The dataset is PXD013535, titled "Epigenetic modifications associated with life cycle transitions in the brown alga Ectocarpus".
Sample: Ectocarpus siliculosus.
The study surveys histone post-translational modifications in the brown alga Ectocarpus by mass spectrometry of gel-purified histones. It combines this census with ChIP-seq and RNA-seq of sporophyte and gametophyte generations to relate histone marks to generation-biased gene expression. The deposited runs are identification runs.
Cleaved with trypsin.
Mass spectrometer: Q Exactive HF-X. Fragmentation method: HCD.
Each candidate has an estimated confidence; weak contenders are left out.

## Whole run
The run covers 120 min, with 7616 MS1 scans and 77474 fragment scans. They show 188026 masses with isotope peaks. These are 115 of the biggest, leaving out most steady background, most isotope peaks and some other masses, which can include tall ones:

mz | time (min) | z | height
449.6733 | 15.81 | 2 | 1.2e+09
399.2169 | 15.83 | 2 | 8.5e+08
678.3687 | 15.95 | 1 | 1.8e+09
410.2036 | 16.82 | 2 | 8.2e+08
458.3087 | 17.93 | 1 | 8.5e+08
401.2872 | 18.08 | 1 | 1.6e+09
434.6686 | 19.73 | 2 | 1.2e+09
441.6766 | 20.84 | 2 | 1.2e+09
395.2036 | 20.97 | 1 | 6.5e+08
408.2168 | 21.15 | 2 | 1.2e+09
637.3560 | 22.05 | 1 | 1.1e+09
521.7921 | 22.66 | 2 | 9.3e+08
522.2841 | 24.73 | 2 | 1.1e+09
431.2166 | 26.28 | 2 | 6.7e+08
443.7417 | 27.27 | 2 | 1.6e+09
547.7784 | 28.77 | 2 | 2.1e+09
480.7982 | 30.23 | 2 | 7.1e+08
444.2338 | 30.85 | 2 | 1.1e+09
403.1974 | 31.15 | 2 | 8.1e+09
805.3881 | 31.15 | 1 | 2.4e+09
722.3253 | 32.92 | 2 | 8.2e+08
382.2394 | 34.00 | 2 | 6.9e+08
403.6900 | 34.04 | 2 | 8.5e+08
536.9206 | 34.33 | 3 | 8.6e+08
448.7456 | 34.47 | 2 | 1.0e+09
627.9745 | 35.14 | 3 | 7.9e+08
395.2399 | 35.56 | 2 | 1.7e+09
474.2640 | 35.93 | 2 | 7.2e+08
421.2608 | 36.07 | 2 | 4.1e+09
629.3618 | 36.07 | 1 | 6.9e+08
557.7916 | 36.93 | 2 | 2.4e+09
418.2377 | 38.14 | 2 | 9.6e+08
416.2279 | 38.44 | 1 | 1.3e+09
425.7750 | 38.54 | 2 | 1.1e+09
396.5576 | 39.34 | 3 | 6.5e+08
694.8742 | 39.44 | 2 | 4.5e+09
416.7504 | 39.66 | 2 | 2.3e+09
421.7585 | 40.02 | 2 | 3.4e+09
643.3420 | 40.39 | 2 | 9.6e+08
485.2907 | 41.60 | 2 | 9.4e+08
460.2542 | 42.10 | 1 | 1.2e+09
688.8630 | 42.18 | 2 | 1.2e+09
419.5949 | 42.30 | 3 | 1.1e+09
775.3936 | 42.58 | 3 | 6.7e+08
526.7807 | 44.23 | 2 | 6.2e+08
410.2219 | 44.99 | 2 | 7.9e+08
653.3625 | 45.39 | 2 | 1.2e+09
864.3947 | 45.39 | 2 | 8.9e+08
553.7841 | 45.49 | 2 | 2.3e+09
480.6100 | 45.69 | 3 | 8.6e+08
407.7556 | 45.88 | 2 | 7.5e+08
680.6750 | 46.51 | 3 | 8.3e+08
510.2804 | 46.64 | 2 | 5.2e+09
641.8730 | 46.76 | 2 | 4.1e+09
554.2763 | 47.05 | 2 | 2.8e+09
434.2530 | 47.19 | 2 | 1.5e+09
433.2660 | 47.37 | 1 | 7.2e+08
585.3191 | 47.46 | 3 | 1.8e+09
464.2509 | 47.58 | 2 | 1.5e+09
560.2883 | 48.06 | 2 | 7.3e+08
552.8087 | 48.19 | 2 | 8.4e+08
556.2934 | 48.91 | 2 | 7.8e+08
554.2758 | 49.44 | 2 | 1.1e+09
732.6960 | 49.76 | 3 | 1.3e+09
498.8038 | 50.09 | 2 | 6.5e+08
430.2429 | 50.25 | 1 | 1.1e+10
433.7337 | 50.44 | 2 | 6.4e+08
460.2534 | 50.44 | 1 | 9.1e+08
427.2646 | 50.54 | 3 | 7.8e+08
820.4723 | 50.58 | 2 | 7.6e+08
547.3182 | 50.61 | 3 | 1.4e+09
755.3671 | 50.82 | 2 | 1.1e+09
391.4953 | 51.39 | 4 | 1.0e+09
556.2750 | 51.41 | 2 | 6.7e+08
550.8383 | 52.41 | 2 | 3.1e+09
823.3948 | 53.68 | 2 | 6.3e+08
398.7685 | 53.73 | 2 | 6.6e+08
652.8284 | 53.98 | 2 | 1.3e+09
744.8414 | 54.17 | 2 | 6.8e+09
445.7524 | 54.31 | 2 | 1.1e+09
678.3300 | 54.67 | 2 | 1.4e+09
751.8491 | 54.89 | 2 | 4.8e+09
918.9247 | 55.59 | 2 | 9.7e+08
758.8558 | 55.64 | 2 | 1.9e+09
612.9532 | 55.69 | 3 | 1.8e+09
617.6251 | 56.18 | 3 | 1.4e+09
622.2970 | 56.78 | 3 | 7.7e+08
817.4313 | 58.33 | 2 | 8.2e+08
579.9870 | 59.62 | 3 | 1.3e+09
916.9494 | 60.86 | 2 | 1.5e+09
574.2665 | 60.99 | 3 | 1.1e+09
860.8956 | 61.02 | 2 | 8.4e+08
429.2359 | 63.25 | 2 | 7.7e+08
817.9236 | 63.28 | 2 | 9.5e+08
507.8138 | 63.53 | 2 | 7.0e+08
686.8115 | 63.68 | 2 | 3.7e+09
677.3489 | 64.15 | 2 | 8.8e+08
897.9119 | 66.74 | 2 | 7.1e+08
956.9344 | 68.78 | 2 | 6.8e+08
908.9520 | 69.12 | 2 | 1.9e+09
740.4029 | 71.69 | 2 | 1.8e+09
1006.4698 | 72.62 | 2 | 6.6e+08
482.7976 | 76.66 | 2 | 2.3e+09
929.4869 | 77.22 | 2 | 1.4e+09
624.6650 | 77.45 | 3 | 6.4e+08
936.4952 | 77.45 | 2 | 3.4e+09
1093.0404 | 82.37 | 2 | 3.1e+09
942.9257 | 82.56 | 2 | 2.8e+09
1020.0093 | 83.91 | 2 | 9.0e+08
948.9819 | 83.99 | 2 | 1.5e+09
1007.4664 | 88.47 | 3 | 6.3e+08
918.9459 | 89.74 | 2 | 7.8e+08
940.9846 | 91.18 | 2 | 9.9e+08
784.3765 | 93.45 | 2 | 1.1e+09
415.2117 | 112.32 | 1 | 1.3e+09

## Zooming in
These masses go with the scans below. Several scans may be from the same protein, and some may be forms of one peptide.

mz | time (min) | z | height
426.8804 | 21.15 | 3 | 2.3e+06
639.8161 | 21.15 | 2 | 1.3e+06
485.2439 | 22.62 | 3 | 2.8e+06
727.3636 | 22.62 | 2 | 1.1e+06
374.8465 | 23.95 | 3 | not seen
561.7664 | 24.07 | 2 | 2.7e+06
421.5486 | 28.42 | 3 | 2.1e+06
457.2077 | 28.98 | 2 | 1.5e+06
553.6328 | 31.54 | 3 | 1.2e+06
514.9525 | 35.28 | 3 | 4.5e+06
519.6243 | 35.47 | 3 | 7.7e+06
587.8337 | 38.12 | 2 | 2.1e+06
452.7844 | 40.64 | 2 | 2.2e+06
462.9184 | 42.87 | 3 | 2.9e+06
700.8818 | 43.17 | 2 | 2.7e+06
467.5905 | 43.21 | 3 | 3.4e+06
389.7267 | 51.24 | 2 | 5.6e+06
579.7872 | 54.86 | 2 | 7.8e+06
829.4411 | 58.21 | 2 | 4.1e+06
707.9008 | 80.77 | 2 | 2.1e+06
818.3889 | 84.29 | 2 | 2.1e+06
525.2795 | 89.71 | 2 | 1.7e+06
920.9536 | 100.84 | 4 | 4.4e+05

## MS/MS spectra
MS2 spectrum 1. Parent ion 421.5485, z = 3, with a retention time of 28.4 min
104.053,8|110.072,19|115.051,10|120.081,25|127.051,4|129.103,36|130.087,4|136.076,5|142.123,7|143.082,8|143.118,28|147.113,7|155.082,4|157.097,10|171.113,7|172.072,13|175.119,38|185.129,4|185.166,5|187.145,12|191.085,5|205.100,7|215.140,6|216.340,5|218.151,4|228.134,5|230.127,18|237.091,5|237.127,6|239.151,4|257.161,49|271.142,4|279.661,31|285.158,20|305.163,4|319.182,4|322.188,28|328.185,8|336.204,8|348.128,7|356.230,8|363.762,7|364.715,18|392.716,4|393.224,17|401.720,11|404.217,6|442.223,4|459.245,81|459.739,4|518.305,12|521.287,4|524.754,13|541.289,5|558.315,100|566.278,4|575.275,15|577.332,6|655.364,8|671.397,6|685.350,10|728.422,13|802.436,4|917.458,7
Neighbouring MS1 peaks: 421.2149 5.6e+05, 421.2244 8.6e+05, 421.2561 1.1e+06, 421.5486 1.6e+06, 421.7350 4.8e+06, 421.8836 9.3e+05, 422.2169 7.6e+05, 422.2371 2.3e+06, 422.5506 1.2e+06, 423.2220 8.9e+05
Fragment matches:
y1+ +R: 175.119
y4+ +TNK: 518.305
y5+ +H: 655.364
y5++: 328.185
y6+ +F: 802.436
y6++: 401.720
y7+ +D: 917.458
y8++ +M: 524.754
y9++ +T: 575.275
b2+ +LT: 215.140
y5-H2O++: 319.182
y6-H2O++: 392.716
y9-H2O++: 566.278
a2+: 187.145
imm(M): 104.053
imm(H): 110.072
imm(F): 120.081
Likeliest peptide: LTMDFHTNKR
ID confidence: almost certain
Next best: none in contention
From: 40S ribosomal protein S17 (Esi_0035_0049, D7FYT5)
Apparently also in the isolation window: GGGIVHFR, charge 2, m/z 421.74; its peaks: b2+ 115.051, b3+ 172.072, b4+ 285.158, y2+ 322.188, y3+ 459.245, b6+ 521.287, y4+ 558.315, y5+ 671.397, y6+ 728.422

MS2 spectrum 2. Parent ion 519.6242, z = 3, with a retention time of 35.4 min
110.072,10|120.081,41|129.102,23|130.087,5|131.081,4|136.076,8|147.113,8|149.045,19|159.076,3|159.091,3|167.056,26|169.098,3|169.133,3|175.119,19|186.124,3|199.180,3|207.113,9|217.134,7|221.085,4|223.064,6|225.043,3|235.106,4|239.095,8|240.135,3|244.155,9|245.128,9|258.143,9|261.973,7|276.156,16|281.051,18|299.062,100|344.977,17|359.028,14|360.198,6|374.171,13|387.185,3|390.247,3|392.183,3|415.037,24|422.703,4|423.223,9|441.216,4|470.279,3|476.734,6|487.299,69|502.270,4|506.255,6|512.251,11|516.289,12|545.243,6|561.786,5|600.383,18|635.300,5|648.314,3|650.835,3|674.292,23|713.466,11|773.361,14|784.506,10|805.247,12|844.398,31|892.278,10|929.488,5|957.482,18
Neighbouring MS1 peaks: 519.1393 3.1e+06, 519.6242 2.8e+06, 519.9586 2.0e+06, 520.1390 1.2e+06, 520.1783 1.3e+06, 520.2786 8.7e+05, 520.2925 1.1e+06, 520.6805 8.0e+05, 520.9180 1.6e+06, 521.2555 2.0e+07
Fragment matches:
y1+ +R: 175.119
y3+ +SK: 390.247
y4+ +P: 487.299
y4++: 244.155
y5+ +I: 600.383
y6+ +I: 713.466
y7+ +A: 784.506
b5+: 674.292
b6+ +V: 773.361
b6++: 387.185
b7+ +A: 844.398
b7++: 422.703
b8+ +I: 957.482
a8+: 929.488
Likeliest peptide: R(+14.02)VC(+57.02)DEVAIIPSKR
ID confidence: about even
Next best: RVC(+57.02)D(+14.02)EVAIIPSKR (about even)
From: 40S ribosomal protein S17 (Esi_0035_0049, D7FYT5)

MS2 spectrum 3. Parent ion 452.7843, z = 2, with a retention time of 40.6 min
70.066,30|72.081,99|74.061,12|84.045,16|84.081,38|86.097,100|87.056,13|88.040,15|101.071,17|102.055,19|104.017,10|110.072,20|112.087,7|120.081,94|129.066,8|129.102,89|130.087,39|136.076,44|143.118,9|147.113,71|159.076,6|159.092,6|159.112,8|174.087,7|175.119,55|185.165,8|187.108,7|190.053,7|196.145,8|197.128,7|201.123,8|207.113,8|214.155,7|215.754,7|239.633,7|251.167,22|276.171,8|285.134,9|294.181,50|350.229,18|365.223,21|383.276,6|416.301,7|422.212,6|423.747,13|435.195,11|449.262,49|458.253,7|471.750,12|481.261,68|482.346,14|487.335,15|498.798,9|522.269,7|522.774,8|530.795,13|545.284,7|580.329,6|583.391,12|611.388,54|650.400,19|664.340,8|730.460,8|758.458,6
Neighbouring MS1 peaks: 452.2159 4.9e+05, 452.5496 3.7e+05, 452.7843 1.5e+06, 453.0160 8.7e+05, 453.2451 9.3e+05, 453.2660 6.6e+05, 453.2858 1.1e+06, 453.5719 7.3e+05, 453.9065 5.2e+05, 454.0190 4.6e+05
Fragment matches:
y1+ +K: 147.113
y2+ +F: 294.181
b3+ +RLI: 383.276
b4+ +V: 482.346
b5+ +E: 611.388
b6+ +F: 758.458
y1-H2O+: 129.102
y1-NH3+: 130.087
y2-H2O+: 276.171
a5+: 583.391
a6+: 730.460
imm(V): 72.081
imm(E-H2O): 84.045
imm(K-NH3): 84.081
imm(L/I): 86.097
imm(E): 102.055
imm(R-NH3): 112.087
imm(F): 120.081
Likeliest peptide: RLIVEFK
ID confidence: highly likely
Next best: none in contention
From: Uncharacterized protein (Esi_0069_0028, D8LRL0)

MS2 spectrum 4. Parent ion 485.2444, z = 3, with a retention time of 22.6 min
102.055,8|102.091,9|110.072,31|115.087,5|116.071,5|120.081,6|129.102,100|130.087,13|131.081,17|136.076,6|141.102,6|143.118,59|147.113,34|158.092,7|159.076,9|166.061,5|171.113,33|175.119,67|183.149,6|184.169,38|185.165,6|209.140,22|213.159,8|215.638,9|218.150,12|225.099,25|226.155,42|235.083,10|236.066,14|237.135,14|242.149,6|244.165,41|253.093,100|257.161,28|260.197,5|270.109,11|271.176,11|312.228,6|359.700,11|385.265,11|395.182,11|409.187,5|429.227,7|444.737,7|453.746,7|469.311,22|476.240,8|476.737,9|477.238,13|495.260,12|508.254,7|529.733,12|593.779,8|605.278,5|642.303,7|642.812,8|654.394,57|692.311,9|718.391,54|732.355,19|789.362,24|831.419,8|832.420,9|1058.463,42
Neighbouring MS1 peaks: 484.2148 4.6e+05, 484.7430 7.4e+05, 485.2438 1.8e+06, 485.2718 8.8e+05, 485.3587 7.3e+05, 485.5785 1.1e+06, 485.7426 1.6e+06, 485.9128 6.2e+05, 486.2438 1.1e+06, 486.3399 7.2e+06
Fragment matches:
y1+ +K: 147.113
y2+ +A: 218.150
y4+ +EE: 476.240
y5+ +E: 605.278
y6+ +S: 692.311
y7+ +P: 789.362
y7++: 395.182
y10+ +PGD: 1058.463
y10++: 529.733
y11++ +K: 593.779
y12++ +P: 642.303
b2+ +VA: 171.113
y1-H2O+: 129.102
y1-NH3+: 130.087
b9-NH3+: 832.420
a2+: 143.118
int(PGD): 270.109
int(PKPGD): 495.260
imm(E): 102.055
Likeliest peptide: VAPKPGDPSEEEAK
ID confidence: almost certain
Next best: none in contention
From: Uncharacterized protein (Esi_0069_0028, D8LRL0)

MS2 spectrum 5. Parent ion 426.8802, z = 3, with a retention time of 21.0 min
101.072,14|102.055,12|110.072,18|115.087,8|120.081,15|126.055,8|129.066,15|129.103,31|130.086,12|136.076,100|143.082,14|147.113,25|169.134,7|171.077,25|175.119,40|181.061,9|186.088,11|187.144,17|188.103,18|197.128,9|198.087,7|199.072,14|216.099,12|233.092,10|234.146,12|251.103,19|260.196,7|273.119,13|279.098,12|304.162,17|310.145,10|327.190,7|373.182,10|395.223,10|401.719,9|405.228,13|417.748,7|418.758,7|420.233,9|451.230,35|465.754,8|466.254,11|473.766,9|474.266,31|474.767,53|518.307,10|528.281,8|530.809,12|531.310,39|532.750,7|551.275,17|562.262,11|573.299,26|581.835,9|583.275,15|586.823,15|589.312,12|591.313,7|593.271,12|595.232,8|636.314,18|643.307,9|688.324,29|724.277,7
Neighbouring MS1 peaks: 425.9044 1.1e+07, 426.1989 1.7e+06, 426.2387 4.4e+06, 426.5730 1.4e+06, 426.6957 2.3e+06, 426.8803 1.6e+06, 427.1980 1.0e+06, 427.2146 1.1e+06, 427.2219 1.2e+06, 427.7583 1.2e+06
Compared with scan 1, this peptide measures about 16.00 Da heavier. The peaks in common include scan 1's y1+, y4+ and y6++. Shifted by that mass, divided by the ion's charge: that scan's y8++ to 532.750, y9++ to 583.275.
Fragment matches:
y1+ +R: 175.119
y4+ +TNK: 518.307
y6++ +FH: 401.719
y8++ +M(+15.99)D: 532.750
y9++ +T: 583.275
y9-CH4SO++: 551.275
b2-H2O+: 197.128
a2+: 187.144
imm(H): 110.072
imm(F): 120.081
Likeliest peptide: LTM(+15.99)DFHTNKR
ID confidence: highly likely
Next best: none in contention
From: 40S ribosomal protein S17 (Esi_0035_0049, D7FYT5)

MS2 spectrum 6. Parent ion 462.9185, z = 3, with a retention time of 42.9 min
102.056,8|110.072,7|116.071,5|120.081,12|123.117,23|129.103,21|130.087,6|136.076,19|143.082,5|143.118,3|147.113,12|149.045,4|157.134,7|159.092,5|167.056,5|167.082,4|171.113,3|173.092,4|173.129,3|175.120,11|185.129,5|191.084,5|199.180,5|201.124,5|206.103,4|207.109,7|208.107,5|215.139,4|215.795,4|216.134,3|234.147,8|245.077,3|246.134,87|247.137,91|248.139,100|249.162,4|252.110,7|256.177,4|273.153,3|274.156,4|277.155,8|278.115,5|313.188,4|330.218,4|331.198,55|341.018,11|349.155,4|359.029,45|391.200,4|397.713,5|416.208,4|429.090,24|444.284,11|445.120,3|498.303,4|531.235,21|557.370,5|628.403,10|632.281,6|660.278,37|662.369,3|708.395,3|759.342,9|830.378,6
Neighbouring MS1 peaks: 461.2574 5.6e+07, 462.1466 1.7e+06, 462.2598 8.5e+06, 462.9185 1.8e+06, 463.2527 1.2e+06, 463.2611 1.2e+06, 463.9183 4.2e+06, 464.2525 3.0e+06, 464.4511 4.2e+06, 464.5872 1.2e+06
Fragment matches:
y1+ +K: 147.113
y2+ +S: 234.147
y3+ +P: 331.198
y4+ +I: 444.284
y5+ +I: 557.370
y6+ +A: 628.403
b2+ +RV: 256.177
b3+ +C(+57.02): 416.208
b4+ +D: 531.235
b5+ +E: 660.278
b6+ +V: 759.342
b7+ +A: 830.378
y1-H2O+: 129.103
y1-NH3+: 130.087
y2-H2O+: 216.134
y3-H2O+: 313.188
a5+: 632.281
imm(E): 102.056
Likeliest peptide: RVC(+57.02)DEVAIIPSK
ID confidence: almost certain
Next best: none in contention
From: 40S ribosomal protein S17 (Esi_0035_0049, D7FYT5)

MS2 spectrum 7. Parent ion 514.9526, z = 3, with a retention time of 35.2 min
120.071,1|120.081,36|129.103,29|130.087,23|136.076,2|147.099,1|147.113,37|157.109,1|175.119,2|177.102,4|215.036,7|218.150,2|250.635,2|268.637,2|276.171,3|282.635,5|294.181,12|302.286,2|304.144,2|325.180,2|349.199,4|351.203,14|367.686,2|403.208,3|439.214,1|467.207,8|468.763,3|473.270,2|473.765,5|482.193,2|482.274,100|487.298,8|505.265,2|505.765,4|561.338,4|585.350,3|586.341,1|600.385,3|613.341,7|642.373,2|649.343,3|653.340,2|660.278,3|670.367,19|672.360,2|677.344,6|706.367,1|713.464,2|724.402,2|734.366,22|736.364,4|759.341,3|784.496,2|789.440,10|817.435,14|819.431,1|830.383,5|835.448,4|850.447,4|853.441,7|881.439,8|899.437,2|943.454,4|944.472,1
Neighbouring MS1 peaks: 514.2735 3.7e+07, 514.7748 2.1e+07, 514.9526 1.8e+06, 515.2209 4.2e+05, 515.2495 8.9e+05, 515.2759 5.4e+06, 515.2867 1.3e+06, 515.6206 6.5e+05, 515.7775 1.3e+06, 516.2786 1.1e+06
Relative to scan 6, the neutral mass is about 156.10 Da heavier. Shared peaks include scan 6's b5+, b6+ and b7+. Shifted by that mass: scan 6's y3+ to 487.298 (y4+ here), y4+ to 600.385 (y5+ here), y5+ to 713.464 (y6+ here), y6+ to 784.496 (y7+ here).
Fragment matches:
y1+ +R: 175.119
y4+ +PSK: 487.298
y5+ +I: 600.385
y6+ +I: 713.464
y7+ +A: 784.496
b5+: 660.278
b6+ +V: 759.341
b7+ +A: 830.383
b8+ +I: 943.454
y1-H2O+: 157.109
b2-NH3++: 120.081
Likeliest peptide: RVC(+57.02)DEVAIIPSKR
ID confidence: highly likely
Next best: none in contention
From: 40S ribosomal protein S17 (Esi_0035_0049, D7FYT5)
Apparently also in the isolation window: RM(+15.99)YPLGFK, charge 2, m/z 514.27; its peaks: y1+ 147.113, y2+ 294.181, b2+ 304.144, y3+ 351.203, b3+ 467.207, y5+ 561.338, b5+ 677.344, y6+ 724.402, b6+ 734.366

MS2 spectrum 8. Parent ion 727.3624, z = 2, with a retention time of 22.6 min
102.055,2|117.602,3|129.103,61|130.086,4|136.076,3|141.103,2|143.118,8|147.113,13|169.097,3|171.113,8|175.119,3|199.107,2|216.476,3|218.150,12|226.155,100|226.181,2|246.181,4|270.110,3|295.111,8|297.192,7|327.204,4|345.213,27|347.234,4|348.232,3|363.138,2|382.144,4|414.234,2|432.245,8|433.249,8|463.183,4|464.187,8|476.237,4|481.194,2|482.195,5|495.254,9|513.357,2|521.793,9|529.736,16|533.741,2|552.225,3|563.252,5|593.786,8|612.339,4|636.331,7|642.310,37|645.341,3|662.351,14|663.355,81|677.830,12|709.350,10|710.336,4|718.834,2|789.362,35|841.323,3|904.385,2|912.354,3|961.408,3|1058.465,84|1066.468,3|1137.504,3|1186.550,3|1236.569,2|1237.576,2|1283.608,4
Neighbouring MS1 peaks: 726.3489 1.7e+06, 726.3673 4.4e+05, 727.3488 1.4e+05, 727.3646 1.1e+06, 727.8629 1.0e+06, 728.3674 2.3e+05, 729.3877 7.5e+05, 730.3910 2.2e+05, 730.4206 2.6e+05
Same neutral mass as scan 4, at another charge and at about the same time. Recurring here: scan 4's y1+, y2+, y4+, y7+, y10+, y10++, y11++ and y12++.
Fragment matches:
y1+ +K: 147.113
y2+ +A: 218.150
y4+ +EE: 476.237
y7+ +PSE: 789.362
y8+ +D: 904.385
y9+ +G: 961.408
y10+ +P: 1058.465
y10++: 529.736
y11+ +K: 1186.550
y11++: 593.786
y12+ +P: 1283.608
y12++: 642.310
y13++ +A: 677.830
b2+ +VA: 171.113
b12+: 1236.569
y1-H2O+: 129.103
y1-NH3+: 130.086
a2+: 143.118
int(PGD): 270.110
int(APK): 297.192
int(PKPGD): 495.254
imm(E): 102.055
b12+ iso1: 1237.576
Likeliest peptide: VAPKPGDPSEEEAK
ID confidence: almost certain
Next best: none in contention
From: Uncharacterized protein (Esi_0069_0028, D8LRL0)

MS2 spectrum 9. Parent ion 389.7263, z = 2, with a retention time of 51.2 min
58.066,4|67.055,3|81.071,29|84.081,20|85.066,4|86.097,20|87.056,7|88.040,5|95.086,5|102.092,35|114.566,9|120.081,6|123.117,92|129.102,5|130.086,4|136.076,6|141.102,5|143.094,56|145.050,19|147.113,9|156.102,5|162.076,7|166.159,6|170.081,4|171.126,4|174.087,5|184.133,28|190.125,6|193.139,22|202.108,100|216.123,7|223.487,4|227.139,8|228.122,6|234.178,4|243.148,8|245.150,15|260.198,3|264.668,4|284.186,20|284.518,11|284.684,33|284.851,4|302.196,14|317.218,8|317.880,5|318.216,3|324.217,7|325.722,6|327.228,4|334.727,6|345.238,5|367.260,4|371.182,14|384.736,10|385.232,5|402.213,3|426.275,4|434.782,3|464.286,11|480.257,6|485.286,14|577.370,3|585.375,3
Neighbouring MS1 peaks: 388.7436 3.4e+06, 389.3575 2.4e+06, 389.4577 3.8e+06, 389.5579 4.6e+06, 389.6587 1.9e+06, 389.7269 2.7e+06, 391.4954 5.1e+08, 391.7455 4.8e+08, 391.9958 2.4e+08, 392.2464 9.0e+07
Fragment matches:
y1+ +K: 147.113
y2+ +L: 260.198
y3+ +G: 317.218
y4+ +F: 464.286
y5+ +L: 577.370
y1-H2O+: 129.102
y1-NH3+: 130.086
a1+: 87.056
a2+: 174.087
imm(K-NH3): 84.081
imm(L/I): 86.097
imm(F): 120.081
Likeliest peptide: NSLFGLK
ID confidence: highly likely
Next best: none in contention
From: Uncharacterized protein (Esi_0069_0028, D8LRL0)

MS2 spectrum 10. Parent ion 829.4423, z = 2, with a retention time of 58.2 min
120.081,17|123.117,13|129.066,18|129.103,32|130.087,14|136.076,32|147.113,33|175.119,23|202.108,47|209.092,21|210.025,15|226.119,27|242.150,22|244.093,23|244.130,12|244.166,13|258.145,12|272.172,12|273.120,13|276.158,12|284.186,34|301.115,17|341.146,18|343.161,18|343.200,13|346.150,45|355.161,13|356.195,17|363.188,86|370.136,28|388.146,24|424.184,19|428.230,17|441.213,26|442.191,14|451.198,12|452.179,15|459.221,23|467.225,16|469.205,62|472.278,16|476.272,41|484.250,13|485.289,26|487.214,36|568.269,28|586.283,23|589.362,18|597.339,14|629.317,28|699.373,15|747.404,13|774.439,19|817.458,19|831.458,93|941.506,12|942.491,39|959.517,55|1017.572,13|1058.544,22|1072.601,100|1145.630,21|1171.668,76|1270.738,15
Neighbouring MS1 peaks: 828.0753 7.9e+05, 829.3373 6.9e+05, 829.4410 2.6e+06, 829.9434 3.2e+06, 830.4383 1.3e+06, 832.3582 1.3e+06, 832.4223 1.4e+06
Fragment matches:
y1+ +K: 147.113
y2+ +E: 276.158
y3+ +S: 363.188
y4+ +I: 476.272
y5+ +I: 589.362
y7+ +GQ: 774.439
y8+ +G: 831.458
y9+ +Q: 959.517
y10+ +L: 1072.601
y11+ +V: 1171.668
y12+ +V: 1270.738
b2+ +GA: 129.066
b3+ +D: 244.093
b4+ +G: 301.115
b5+ +S: 388.146
b6+ +V: 487.214
b7+ +V: 586.283
b8+ +L: 699.373
y1-H2O+: 129.103
y1-NH3+: 130.087
y2-H2O+: 258.145
y9-H2O+: 941.506
y9-NH3+: 942.491
b5-H2O+: 370.136
b6-H2O+: 469.205
b7-H2O+: 568.269
a4+: 273.120
a6+: 459.221
int(GSV-H2O): 226.119
int(LQ): 242.150
int(GSV): 244.130
int(GSVV): 343.200
int(LQGG): 356.195
Likeliest peptide: GADGSVVLQGGQIISEK
ID confidence: almost certain
Next best: none in contention
From: Uncharacterized protein (Esi_0069_0028, D8LRL0)

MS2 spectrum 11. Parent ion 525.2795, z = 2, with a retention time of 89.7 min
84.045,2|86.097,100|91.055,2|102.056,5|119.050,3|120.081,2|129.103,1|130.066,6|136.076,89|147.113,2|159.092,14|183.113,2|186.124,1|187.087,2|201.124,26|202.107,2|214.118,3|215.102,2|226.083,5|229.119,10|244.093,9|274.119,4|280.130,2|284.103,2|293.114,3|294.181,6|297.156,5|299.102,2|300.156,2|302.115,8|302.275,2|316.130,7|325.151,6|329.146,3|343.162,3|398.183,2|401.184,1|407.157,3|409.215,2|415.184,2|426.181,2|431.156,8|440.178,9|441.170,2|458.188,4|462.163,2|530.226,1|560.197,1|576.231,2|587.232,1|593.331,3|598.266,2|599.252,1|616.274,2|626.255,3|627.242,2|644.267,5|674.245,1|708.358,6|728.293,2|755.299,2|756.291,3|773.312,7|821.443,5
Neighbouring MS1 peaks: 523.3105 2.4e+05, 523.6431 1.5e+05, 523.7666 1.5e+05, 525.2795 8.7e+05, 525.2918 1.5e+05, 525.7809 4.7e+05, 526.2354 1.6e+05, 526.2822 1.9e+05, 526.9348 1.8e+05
Fragment matches:
y1+ +K: 147.113
y2+ +F: 294.181
y5+ +ALD: 593.331
y6+ +D: 708.358
y7+ +L: 821.443
b2+ +DL: 229.119
y1-H2O+: 129.103
a2+: 201.124
int(LDA): 300.156
int(DALD): 415.184
imm(L/I): 86.097
imm(F): 120.081
Likeliest peptide: DLLDALDFK
ID confidence: almost certain
Next best: none in contention
From: 40S ribosomal protein S17 (Esi_0035_0049, D7FYT5)

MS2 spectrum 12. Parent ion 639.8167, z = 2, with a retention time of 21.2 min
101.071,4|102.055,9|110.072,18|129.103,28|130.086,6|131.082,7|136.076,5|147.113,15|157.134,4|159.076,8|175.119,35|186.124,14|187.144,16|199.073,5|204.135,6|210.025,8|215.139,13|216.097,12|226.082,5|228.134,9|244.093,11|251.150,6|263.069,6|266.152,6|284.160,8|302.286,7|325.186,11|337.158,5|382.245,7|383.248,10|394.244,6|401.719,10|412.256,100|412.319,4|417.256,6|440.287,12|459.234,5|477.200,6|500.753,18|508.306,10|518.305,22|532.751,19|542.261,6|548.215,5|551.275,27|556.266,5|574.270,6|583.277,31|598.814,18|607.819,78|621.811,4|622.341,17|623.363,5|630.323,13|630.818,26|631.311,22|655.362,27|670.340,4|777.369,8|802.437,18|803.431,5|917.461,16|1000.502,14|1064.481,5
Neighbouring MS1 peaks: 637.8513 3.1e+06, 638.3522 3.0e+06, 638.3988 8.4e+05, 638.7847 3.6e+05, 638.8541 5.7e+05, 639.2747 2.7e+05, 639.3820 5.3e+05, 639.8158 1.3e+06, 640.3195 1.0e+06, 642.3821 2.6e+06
Same neutral mass as scan 5, in a different charge state and at about the same time. The peaks in common include that scan's y1+, y4+, y6++, y8++ and y9++.
Fragment matches:
y1+ +R: 175.119
y3+ +NK: 417.256
y4+ +T: 518.305
y5+ +H: 655.362
y6+ +F: 802.437
y6++: 401.719
y7+ +D: 917.461
y7++: 459.234
y8++ +M(+15.99): 532.751
y9++ +T: 583.277
b2+ +LT: 215.139
b4+ +M(+15.99)D: 477.200
y8-CH4SO+: 1000.502
y8-CH4SO++: 500.753
y9-CH4SO++: 551.275
y9-H2O++: 574.270
a2+: 187.144
p-CH4SO++: 607.819
p-H2O++: 630.818
p-NH3++: 631.311
imm(H): 110.072
Likeliest peptide: LTM(+15.99)DFHTNKR
ID confidence: almost certain
Next best: none in contention
From: 40S ribosomal protein S17 (Esi_0035_0049, D7FYT5)

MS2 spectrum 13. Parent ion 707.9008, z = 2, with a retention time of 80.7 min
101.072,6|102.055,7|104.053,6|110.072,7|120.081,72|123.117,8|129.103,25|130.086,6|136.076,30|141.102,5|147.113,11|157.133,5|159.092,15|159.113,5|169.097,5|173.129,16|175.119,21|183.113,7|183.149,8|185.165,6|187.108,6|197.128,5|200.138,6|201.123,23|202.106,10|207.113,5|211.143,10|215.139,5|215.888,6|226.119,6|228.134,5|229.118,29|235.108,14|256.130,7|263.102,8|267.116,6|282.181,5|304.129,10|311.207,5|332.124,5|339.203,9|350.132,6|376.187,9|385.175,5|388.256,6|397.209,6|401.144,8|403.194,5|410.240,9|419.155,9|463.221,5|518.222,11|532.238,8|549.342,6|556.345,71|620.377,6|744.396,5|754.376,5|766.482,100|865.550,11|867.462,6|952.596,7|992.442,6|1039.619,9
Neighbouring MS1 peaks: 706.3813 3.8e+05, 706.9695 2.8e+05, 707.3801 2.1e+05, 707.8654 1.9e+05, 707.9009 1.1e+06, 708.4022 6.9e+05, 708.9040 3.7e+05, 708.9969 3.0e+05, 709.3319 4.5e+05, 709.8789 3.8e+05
Fragment matches:
y1+ +K: 147.113
y4+ +GLA: 388.256
y6+ +PA: 556.345
y8+ +PI: 766.482
y9+ +V: 865.550
y11+ +SS: 1039.619
b2+ +ID: 229.118
b3+ +F: 376.187
b4+ +S: 463.221
y1-H2O+: 129.103
y1-NH3+: 130.086
y2-H2O+: 200.138
b5-H2O+: 532.238
a2+: 201.123
int(PA-CO): 141.102
int(SV-CO): 159.113
int(PA): 169.097
int(PI-CO): 183.149
int(SV): 187.108
int(VP): 197.128
int(FS-CO): 207.113
int(PI): 211.143
int(PAG): 226.119
int(FS): 235.108
int(DF): 263.102
int(IPA): 282.181
int(DFS-H2O): 332.124
int(IPAG): 339.203
int(DFS): 350.132
int(PAGLA): 410.240
int(PIPAGL): 549.342
imm(F): 120.081
Likeliest peptide: IDFSSVPIPAGLAK
ID confidence: almost certain
Next best: none in contention
From: Uncharacterized protein (Esi_0069_0028, D8LRL0)

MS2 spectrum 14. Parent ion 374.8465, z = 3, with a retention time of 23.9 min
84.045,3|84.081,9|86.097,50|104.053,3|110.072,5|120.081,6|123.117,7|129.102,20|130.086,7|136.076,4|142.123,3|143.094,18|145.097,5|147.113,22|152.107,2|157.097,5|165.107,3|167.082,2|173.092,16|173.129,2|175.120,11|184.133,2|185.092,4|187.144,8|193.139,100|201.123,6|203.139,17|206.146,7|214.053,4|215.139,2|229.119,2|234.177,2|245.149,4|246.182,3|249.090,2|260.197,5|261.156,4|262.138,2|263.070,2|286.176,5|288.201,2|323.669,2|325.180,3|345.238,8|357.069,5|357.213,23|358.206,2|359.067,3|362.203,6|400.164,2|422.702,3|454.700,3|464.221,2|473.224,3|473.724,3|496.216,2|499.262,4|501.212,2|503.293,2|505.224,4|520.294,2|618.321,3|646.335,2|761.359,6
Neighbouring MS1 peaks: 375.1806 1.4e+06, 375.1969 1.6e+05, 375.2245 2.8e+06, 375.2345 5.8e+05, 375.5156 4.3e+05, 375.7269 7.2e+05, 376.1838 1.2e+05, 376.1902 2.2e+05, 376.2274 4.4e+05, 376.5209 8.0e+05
Relative to scan 5, this peptide measures about 156.10 Da lighter. Moved by the same mass, divided by the ion's charge: that scan's y4+ to 362.203 (y3+ here), y6++ to 323.669 (y5++ here), y8++ to 454.700 (y7++ here), y9++ to 505.224 (y8++ here).
Fragment matches:
y1+ +K: 147.113
y2+ +N: 261.156
y3+ +T: 362.203
y4+ +H: 499.262
y5+ +F: 646.335
y5++: 323.669
y6+ +D: 761.359
y7++ +M(+15.99): 454.700
y8++ +T: 505.224
b2+ +LT: 215.139
y1-H2O+: 129.102
y1-NH3+: 130.086
y3-NH3++: 173.092
y7-CH4SO++: 422.702
y8-CH4SO++: 473.224
y8-H2O++: 496.216
a2+: 187.144
int(DFH): 400.164
int(DFHT): 501.212
imm(K-NH3): 84.081
imm(L/I): 86.097
imm(M): 104.053
imm(H): 110.072
imm(F): 120.081
y8-CH4SO++ iso1: 473.724
Likeliest peptide: LTM(+15.99)DFHTNK
ID confidence: almost certain
Next best: none in contention
From: 40S ribosomal protein S17 (Esi_0035_0049, D7FYT5)

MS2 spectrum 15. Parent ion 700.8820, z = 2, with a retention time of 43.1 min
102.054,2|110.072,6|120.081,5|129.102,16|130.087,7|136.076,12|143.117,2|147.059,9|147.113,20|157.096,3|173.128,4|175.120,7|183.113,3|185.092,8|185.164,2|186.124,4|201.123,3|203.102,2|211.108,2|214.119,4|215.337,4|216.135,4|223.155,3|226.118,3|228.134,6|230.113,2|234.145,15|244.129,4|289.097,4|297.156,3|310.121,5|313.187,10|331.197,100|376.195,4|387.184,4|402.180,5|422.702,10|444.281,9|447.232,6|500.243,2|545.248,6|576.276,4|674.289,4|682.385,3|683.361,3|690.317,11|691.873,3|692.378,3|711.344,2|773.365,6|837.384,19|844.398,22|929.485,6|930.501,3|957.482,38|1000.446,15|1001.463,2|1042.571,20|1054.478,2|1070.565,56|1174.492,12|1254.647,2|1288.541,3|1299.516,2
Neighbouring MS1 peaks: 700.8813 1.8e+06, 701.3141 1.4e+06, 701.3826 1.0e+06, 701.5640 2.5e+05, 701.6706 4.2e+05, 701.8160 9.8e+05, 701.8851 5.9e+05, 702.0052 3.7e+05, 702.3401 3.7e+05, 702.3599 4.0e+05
Fragment matches:
y1+ +K: 147.113
y2+ +S: 234.145
y3+ +P: 331.197
y4+ +I: 444.281
b4+: 545.248
b5+ +E: 674.289
b6+ +V: 773.365
b6++: 387.184
b7+ +A: 844.398
b7++: 422.702
b8+ +I: 957.482
b9+ +I: 1070.565
b11+ +PS: 1254.647
y1-H2O+: 129.102
y1-NH3+: 130.087
y2-H2O+: 216.135
y3-H2O+: 313.187
a8+: 929.485
a9+: 1042.571
p-H2O++: 691.873
int(PS-CO): 157.096
int(PS): 185.092
imm(E): 102.054
p-H2O++ iso1: 692.378
Likeliest peptide: R(+14.02)VC(+57.02)DEVAIIPSK
ID confidence: about even
Next best: RVC(+57.02)D(+14.02)EVAIIPSK (about even)
From: 40S ribosomal protein S17 (Esi_0035_0049, D7FYT5)

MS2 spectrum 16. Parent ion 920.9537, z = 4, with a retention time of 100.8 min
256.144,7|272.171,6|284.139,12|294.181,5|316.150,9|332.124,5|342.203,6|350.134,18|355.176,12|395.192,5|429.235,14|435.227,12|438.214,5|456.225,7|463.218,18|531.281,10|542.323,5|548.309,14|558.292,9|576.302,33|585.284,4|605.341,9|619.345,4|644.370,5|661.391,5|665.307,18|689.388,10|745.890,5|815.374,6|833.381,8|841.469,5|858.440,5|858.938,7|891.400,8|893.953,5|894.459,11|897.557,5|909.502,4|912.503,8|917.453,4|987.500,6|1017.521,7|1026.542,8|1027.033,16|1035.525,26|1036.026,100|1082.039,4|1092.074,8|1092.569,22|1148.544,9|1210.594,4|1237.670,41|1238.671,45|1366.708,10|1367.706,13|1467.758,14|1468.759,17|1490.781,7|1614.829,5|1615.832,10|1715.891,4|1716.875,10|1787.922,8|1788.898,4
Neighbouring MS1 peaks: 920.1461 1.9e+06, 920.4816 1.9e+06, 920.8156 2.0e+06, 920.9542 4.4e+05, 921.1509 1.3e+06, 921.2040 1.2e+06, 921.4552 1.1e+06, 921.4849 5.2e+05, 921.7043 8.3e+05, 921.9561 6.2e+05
Fragment matches:
y2+ +FK: 294.181
y13+: 1490.781
y13++: 745.890
y16++ +DID: 917.453
y18++ +SI: 1017.521
y19++ +E: 1082.039
y21++ +EQ: 1210.594
b5+: 665.307
b7+ +PE: 891.400
b10+ +VSA: 1148.544
y5-NH3+: 576.302
b14-H2O++: 815.374
Likeliest peptide: RM(+15.99)DFVPEVSAIEQESIDIDPDTKDLLDALDFK
ID confidence: highly likely
Next best: none in contention
From: 40S ribosomal protein S17 (Esi_0035_0049, D7FYT5)
Apparently also in the isolation window: FSDLLIPWATFTEPEVAHVGLYPR, charge 3, m/z 920.15; its peaks: y2+ 272.171, b3+ 350.134, b4+ 463.218, y5+ 605.341, b6+ 689.388, y7+ 841.469, y8+ 912.503, y11+ 1237.670, y12+ 1366.708, y13+ 1467.758, y14+ 1614.829

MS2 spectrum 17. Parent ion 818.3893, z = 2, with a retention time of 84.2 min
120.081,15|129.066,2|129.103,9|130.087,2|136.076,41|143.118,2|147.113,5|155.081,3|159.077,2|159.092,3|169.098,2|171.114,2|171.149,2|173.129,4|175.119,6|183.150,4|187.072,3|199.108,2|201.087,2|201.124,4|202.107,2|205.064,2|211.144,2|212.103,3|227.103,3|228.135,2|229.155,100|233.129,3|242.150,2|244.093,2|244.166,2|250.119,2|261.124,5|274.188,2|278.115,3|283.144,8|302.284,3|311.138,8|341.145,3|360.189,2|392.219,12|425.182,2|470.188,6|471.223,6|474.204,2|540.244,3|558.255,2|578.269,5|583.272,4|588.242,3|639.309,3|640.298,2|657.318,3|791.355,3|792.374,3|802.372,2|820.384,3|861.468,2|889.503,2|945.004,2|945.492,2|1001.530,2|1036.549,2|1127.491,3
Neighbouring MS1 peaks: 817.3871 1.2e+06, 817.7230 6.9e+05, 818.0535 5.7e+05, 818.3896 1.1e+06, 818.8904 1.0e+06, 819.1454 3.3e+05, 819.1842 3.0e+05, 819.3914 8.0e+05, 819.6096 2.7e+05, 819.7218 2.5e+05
Fragment matches:
y2+ +PL: 229.155
y3+ +Y: 392.219
b2+ +YF: 311.138
b3+ +Y: 474.204
b4+ +N: 588.242
y2-H2O+: 211.144
b10-H2O+: 1127.491
a2+: 283.144
int(TG): 159.077
int(NP): 212.103
int(YP-CO): 233.129
int(YN-CO): 250.119
int(YP): 261.124
int(YN): 278.115
int(VYP): 360.189
int(FYN): 425.182
int(PSTGQ): 471.223
int(PSTGQS): 558.255
imm(F): 120.081
imm(Y): 136.076
Likeliest peptide: YFYNPSTGQSVYPL
ID confidence: about even
Next best: none in contention
From: WW domain-containing protein (Esi_0056_0056, D8LPY5), if the peptide is right

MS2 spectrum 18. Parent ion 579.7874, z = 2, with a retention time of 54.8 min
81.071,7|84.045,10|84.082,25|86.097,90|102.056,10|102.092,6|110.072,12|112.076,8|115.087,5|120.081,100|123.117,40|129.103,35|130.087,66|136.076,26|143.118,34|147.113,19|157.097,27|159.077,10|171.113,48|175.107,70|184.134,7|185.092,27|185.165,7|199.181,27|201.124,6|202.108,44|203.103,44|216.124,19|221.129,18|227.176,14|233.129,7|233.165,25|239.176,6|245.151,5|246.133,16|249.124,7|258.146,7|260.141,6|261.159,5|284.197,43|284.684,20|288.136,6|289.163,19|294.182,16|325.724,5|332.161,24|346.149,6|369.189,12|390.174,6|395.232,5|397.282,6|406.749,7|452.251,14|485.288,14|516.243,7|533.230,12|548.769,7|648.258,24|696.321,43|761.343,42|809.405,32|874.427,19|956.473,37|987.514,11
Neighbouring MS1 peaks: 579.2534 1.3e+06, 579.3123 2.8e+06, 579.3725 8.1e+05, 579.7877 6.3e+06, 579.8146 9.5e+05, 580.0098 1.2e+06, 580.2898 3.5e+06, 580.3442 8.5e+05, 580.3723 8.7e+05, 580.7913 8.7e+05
Fragment matches:
y1+ +K: 147.113
y2+ +F: 294.182
y3+ +T: 395.232
y4+ +G: 452.251
y6+ +DE: 696.321
y7+ +I: 809.405
y8+ +F: 956.473
b2+ +TT: 203.103
y1-H2O+: 129.103
y1-NH3+: 130.087
b2-H2O+: 185.092
b3-H2O+: 332.161
a2+: 175.107
int(GT): 159.077
int(TF-CO): 221.129
int(FI-CO): 233.165
int(TF): 249.124
int(FI): 261.159
imm(E-H2O): 84.045
imm(K-NH3): 84.082
imm(L/I): 86.097
imm(E): 102.056
imm(F): 120.081
Likeliest peptide: TTFIDEGTFK
ID confidence: almost certain
Next best: none in contention
From: Uncharacterized protein (Esi_0069_0028, D8LRL0)
Apparently also in the isolation window: AVLILDEDGGR, charge 2, m/z 579.31; its peaks: b2+ 171.113, b3+ 284.197, y3+ 289.163, b4+ 397.282, y5+ 533.230, y6+ 648.258, y7+ 761.343, y8+ 874.427, y9+ 987.514

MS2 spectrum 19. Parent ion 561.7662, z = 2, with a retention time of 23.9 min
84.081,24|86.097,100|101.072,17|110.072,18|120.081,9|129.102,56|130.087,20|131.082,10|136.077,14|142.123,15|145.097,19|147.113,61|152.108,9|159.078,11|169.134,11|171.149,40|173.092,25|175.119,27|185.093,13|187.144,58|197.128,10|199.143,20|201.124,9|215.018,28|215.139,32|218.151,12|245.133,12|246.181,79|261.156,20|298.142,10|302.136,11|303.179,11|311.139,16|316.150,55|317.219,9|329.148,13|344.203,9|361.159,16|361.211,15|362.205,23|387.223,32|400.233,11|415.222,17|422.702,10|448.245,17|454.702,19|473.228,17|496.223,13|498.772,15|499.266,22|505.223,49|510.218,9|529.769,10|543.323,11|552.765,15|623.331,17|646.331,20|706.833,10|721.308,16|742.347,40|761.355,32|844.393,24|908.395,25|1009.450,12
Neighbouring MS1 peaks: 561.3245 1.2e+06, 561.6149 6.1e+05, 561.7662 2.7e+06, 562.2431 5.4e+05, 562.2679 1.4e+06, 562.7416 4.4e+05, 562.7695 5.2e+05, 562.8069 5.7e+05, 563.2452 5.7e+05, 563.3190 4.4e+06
Same neutral mass as scan 14, in a different charge state and at about the same time. Shared peaks include that scan's y1+, y2+, y3+, y4+, y5+, y6+, y7++ and y8++.
Fragment matches:
y1+ +K: 147.113
y2+ +N: 261.156
y3+ +T: 362.205
y4+ +H: 499.266
y5+ +F: 646.331
y6+ +D: 761.355
y7+ +M(+15.99): 908.395
y7++: 454.702
y8+ +T: 1009.450
y8++: 505.223
b2+ +LT: 215.139
y1-H2O+: 129.102
y1-NH3+: 130.087
y7-CH4SO+: 844.393
y7-CH4SO++: 422.702
y8-CH4SO++: 473.228
y8-H2O++: 496.223
b2-H2O+: 197.128
a2+: 187.144
p-CH4SO++: 529.769
p-H2O++: 552.765
imm(K-NH3): 84.081
imm(L/I): 86.097
imm(H): 110.072
imm(F): 120.081
Likeliest peptide: LTM(+15.99)DFHTNK
ID confidence: almost certain
Next best: none in contention
From: 40S ribosomal protein S17 (Esi_0035_0049, D7FYT5)

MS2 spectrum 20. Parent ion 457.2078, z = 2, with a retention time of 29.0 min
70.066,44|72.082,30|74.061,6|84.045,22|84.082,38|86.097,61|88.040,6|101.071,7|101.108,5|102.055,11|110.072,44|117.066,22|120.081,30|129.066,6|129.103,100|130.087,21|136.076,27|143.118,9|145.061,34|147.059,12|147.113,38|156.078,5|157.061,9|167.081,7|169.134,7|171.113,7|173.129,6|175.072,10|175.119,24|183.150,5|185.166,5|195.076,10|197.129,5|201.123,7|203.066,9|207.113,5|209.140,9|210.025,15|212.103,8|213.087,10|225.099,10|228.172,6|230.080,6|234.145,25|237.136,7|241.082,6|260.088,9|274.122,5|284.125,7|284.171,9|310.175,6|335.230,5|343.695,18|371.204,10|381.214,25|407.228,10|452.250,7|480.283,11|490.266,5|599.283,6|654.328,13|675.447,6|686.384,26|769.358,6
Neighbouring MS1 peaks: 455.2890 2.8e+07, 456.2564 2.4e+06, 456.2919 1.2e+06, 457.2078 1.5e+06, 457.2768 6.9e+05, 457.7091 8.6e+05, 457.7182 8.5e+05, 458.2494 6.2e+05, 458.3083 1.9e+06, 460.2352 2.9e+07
Fragment matches:
y1+ +K: 147.113
y2+ +S: 234.145
y3+ +F: 381.214
y4+ +V: 480.283
y5+ +C(+71.04): 654.328
y6+ +D: 769.358
b2+ +SG: 145.061
b3+ +D: 260.088
y1-H2O+: 129.103
y1-NH3+: 130.087
a2+: 117.066
imm(V): 72.082
imm(K-NH3): 84.082
imm(D): 88.040
imm(K): 101.108
imm(F): 120.081
Likeliest peptide: SGDC(+71.04)VFSK
ID confidence: highly likely
Next best: none in contention
From: Uncharacterized protein (Esi_0069_0028, D8LRL0)

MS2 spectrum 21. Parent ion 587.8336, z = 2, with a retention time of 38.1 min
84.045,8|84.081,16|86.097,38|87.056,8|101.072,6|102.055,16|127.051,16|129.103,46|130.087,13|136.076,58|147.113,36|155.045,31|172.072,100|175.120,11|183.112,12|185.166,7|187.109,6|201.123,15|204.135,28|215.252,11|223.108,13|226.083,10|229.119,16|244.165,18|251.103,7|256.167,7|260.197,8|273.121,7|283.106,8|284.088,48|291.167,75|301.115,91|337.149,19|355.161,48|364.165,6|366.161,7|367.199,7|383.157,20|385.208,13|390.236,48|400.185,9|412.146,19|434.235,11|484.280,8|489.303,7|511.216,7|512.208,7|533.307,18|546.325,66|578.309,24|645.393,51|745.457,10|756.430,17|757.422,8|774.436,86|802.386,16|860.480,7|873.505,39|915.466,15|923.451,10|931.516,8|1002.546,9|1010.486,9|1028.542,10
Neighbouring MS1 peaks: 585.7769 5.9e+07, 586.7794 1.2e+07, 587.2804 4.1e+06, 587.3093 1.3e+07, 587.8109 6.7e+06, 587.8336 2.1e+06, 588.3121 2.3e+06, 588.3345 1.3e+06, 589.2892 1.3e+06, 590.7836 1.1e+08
Fragment matches:
y1+ +K: 147.113
y2+ +L: 260.197
b6+: 802.386
b7+ +L: 915.466
b8+ +L: 1028.542
y1-H2O+: 129.103
y1-NH3+: 130.087
imm(E-H2O): 84.045
imm(K-NH3): 84.081
imm(L/I): 86.097
imm(Q): 101.072
imm(E): 102.055
Likeliest peptide: RTC(+71.04)QLELLK
ID confidence: less likely
Next best: none in contention
From: Uncharacterized protein (Esi_0069_0028, D8LRL0), if the peptide is right

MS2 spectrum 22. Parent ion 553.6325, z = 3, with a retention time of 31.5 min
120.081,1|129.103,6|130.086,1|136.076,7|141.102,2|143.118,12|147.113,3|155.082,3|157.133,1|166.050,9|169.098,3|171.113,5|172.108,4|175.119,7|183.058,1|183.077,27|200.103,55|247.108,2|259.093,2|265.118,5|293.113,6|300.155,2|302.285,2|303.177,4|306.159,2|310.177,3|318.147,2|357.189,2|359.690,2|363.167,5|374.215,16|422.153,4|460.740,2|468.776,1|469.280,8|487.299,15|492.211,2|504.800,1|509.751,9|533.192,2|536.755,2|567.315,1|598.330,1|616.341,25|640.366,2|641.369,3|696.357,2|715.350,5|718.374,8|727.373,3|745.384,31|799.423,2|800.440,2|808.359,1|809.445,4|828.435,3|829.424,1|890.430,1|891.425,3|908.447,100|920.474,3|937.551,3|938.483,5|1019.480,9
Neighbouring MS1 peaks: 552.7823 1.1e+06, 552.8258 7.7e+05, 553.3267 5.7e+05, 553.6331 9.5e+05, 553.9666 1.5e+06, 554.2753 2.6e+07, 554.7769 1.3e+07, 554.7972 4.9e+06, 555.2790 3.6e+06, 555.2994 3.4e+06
Fragment matches: -
Likeliest peptide: unidentified
Several fragments fit a peptide of similar m/z: AQYEEIAQR, charge 2, m/z 554.28; its peaks: y1+ 175.119, b2+ 200.103, y2+ 303.177, b3+ 363.167, y3+ 374.215, y4+ 487.299, b4+ 492.211, y5+ 616.341, y6+ 745.384, y7+ 908.447

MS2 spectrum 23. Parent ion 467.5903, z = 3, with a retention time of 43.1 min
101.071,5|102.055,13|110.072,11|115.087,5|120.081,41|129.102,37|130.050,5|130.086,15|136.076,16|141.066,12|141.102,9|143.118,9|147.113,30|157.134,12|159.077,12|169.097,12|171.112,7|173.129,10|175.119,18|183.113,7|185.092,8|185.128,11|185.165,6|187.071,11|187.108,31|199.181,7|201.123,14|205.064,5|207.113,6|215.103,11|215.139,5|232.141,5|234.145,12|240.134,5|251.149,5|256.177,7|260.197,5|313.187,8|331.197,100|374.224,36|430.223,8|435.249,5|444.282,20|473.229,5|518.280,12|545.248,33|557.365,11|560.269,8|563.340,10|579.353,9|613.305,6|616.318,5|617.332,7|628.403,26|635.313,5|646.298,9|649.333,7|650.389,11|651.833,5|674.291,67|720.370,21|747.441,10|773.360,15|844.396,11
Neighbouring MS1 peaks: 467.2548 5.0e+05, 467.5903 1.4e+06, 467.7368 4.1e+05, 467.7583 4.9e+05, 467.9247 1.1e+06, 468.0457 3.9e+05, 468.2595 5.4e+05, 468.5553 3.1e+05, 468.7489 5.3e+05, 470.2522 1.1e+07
Against scan 6, this peptide measures about 14.02 Da heavier. Recurring here: that scan's b2+, y1+, y2+, y3+, y4+, y5+ and y6+. Shifted by that mass: that scan's b3+ to 430.223, b4+ to 545.248, b5+ to 674.291, b6+ to 773.360, b7+ to 844.396.
Fragment matches:
y1+ +K: 147.113
y2+ +S: 234.145
y3+ +P: 331.197
y4+ +I: 444.282
y5+ +I: 557.365
y6+ +A: 628.403
b2+ +RV: 256.177
b3+ +C(+71.04): 430.223
b4+ +D: 545.248
b5+ +E: 674.291
b6+ +V: 773.360
b7+ +A: 844.396
y1-H2O+: 129.102
y1-NH3+: 130.086
y3-H2O+: 313.187
b2-NH3++: 120.081
a5+: 646.298
int(VA-CO): 143.118
int(AI-CO): 157.134
int(VA): 171.112
int(PS): 185.092
int(AI): 185.128
imm(E): 102.055
Likeliest peptide: RVC(+71.04)DEVAIIPSK
ID confidence: highly likely
Next best: none in contention
From: 40S ribosomal protein S17 (Esi_0035_0049, D7FYT5)

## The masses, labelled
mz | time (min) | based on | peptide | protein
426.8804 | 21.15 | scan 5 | LTM(+15.99)DFHTNKR | 40S ribosomal protein S17 (D7FYT5)
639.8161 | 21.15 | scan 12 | LTM(+15.99)DFHTNKR | 40S ribosomal protein S17 (D7FYT5)
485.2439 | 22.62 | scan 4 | VAPKPGDPSEEEAK | Uncharacterized protein (D8LRL0)
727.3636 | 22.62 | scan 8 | VAPKPGDPSEEEAK | Uncharacterized protein (D8LRL0)
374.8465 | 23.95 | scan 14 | LTM(+15.99)DFHTNK | 40S ribosomal protein S17 (D7FYT5)
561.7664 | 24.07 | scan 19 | LTM(+15.99)DFHTNK | 40S ribosomal protein S17 (D7FYT5)
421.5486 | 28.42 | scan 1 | LTMDFHTNKR | 40S ribosomal protein S17 (D7FYT5)
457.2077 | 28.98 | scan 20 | SGDC(+71.04)VFSK | Uncharacterized protein (D8LRL0)
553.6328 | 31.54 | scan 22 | no label | -
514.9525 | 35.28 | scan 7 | RVC(+57.02)DEVAIIPSKR | 40S ribosomal protein S17 (D7FYT5)
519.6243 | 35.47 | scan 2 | R(+14.02)VC(+57.02)DEVAIIPSKR (site uncertain) | 40S ribosomal protein S17 (D7FYT5)
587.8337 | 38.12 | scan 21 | RTC(+71.04)QLELLK (only a guess) | Uncharacterized protein (D8LRL0), if the peptide is right
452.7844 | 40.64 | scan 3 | RLIVEFK | Uncharacterized protein (D8LRL0)
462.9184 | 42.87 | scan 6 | RVC(+57.02)DEVAIIPSK | 40S ribosomal protein S17 (D7FYT5)
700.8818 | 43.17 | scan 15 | R(+14.02)VC(+57.02)DEVAIIPSK (site uncertain) | 40S ribosomal protein S17 (D7FYT5)
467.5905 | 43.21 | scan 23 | RVC(+71.04)DEVAIIPSK | 40S ribosomal protein S17 (D7FYT5)
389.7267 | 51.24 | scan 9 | NSLFGLK | Uncharacterized protein (D8LRL0)
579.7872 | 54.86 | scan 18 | TTFIDEGTFK | Uncharacterized protein (D8LRL0)
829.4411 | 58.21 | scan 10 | GADGSVVLQGGQIISEK | Uncharacterized protein (D8LRL0)
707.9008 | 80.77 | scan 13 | IDFSSVPIPAGLAK | Uncharacterized protein (D8LRL0)
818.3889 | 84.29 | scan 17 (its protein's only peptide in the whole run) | YFYNPSTGQSVYPL (uncertain) | WW domain-containing protein (D8LPY5), if the peptide is right (rests on one peptide)
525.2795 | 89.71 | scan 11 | DLLDALDFK | 40S ribosomal protein S17 (D7FYT5)
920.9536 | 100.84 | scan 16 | RM(+15.99)DFVPEVSAIEQESIDIDPDTKDLLDALDFK | 40S ribosomal protein S17 (D7FYT5)

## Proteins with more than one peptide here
- Scans 1, 2, 5, 6, 7, 11, 12, 14, 15, 16, 19 and 23: 6 peptides of 40S ribosomal protein S17 (Esi_0035_0049, D7FYT5). These scans cover residues 23-44 and 80-111 of its 125 residues.
- Scans 3, 4, 8, 9, 10, 13, 18 and 20: 7 peptides of Uncharacterized protein (Esi_0069_0028, D8LRL0). These scans cover residues 92-105, 135-141, 157-164, 215-248 and 264-277 of its 299 residues. Scan 21 may belong here too.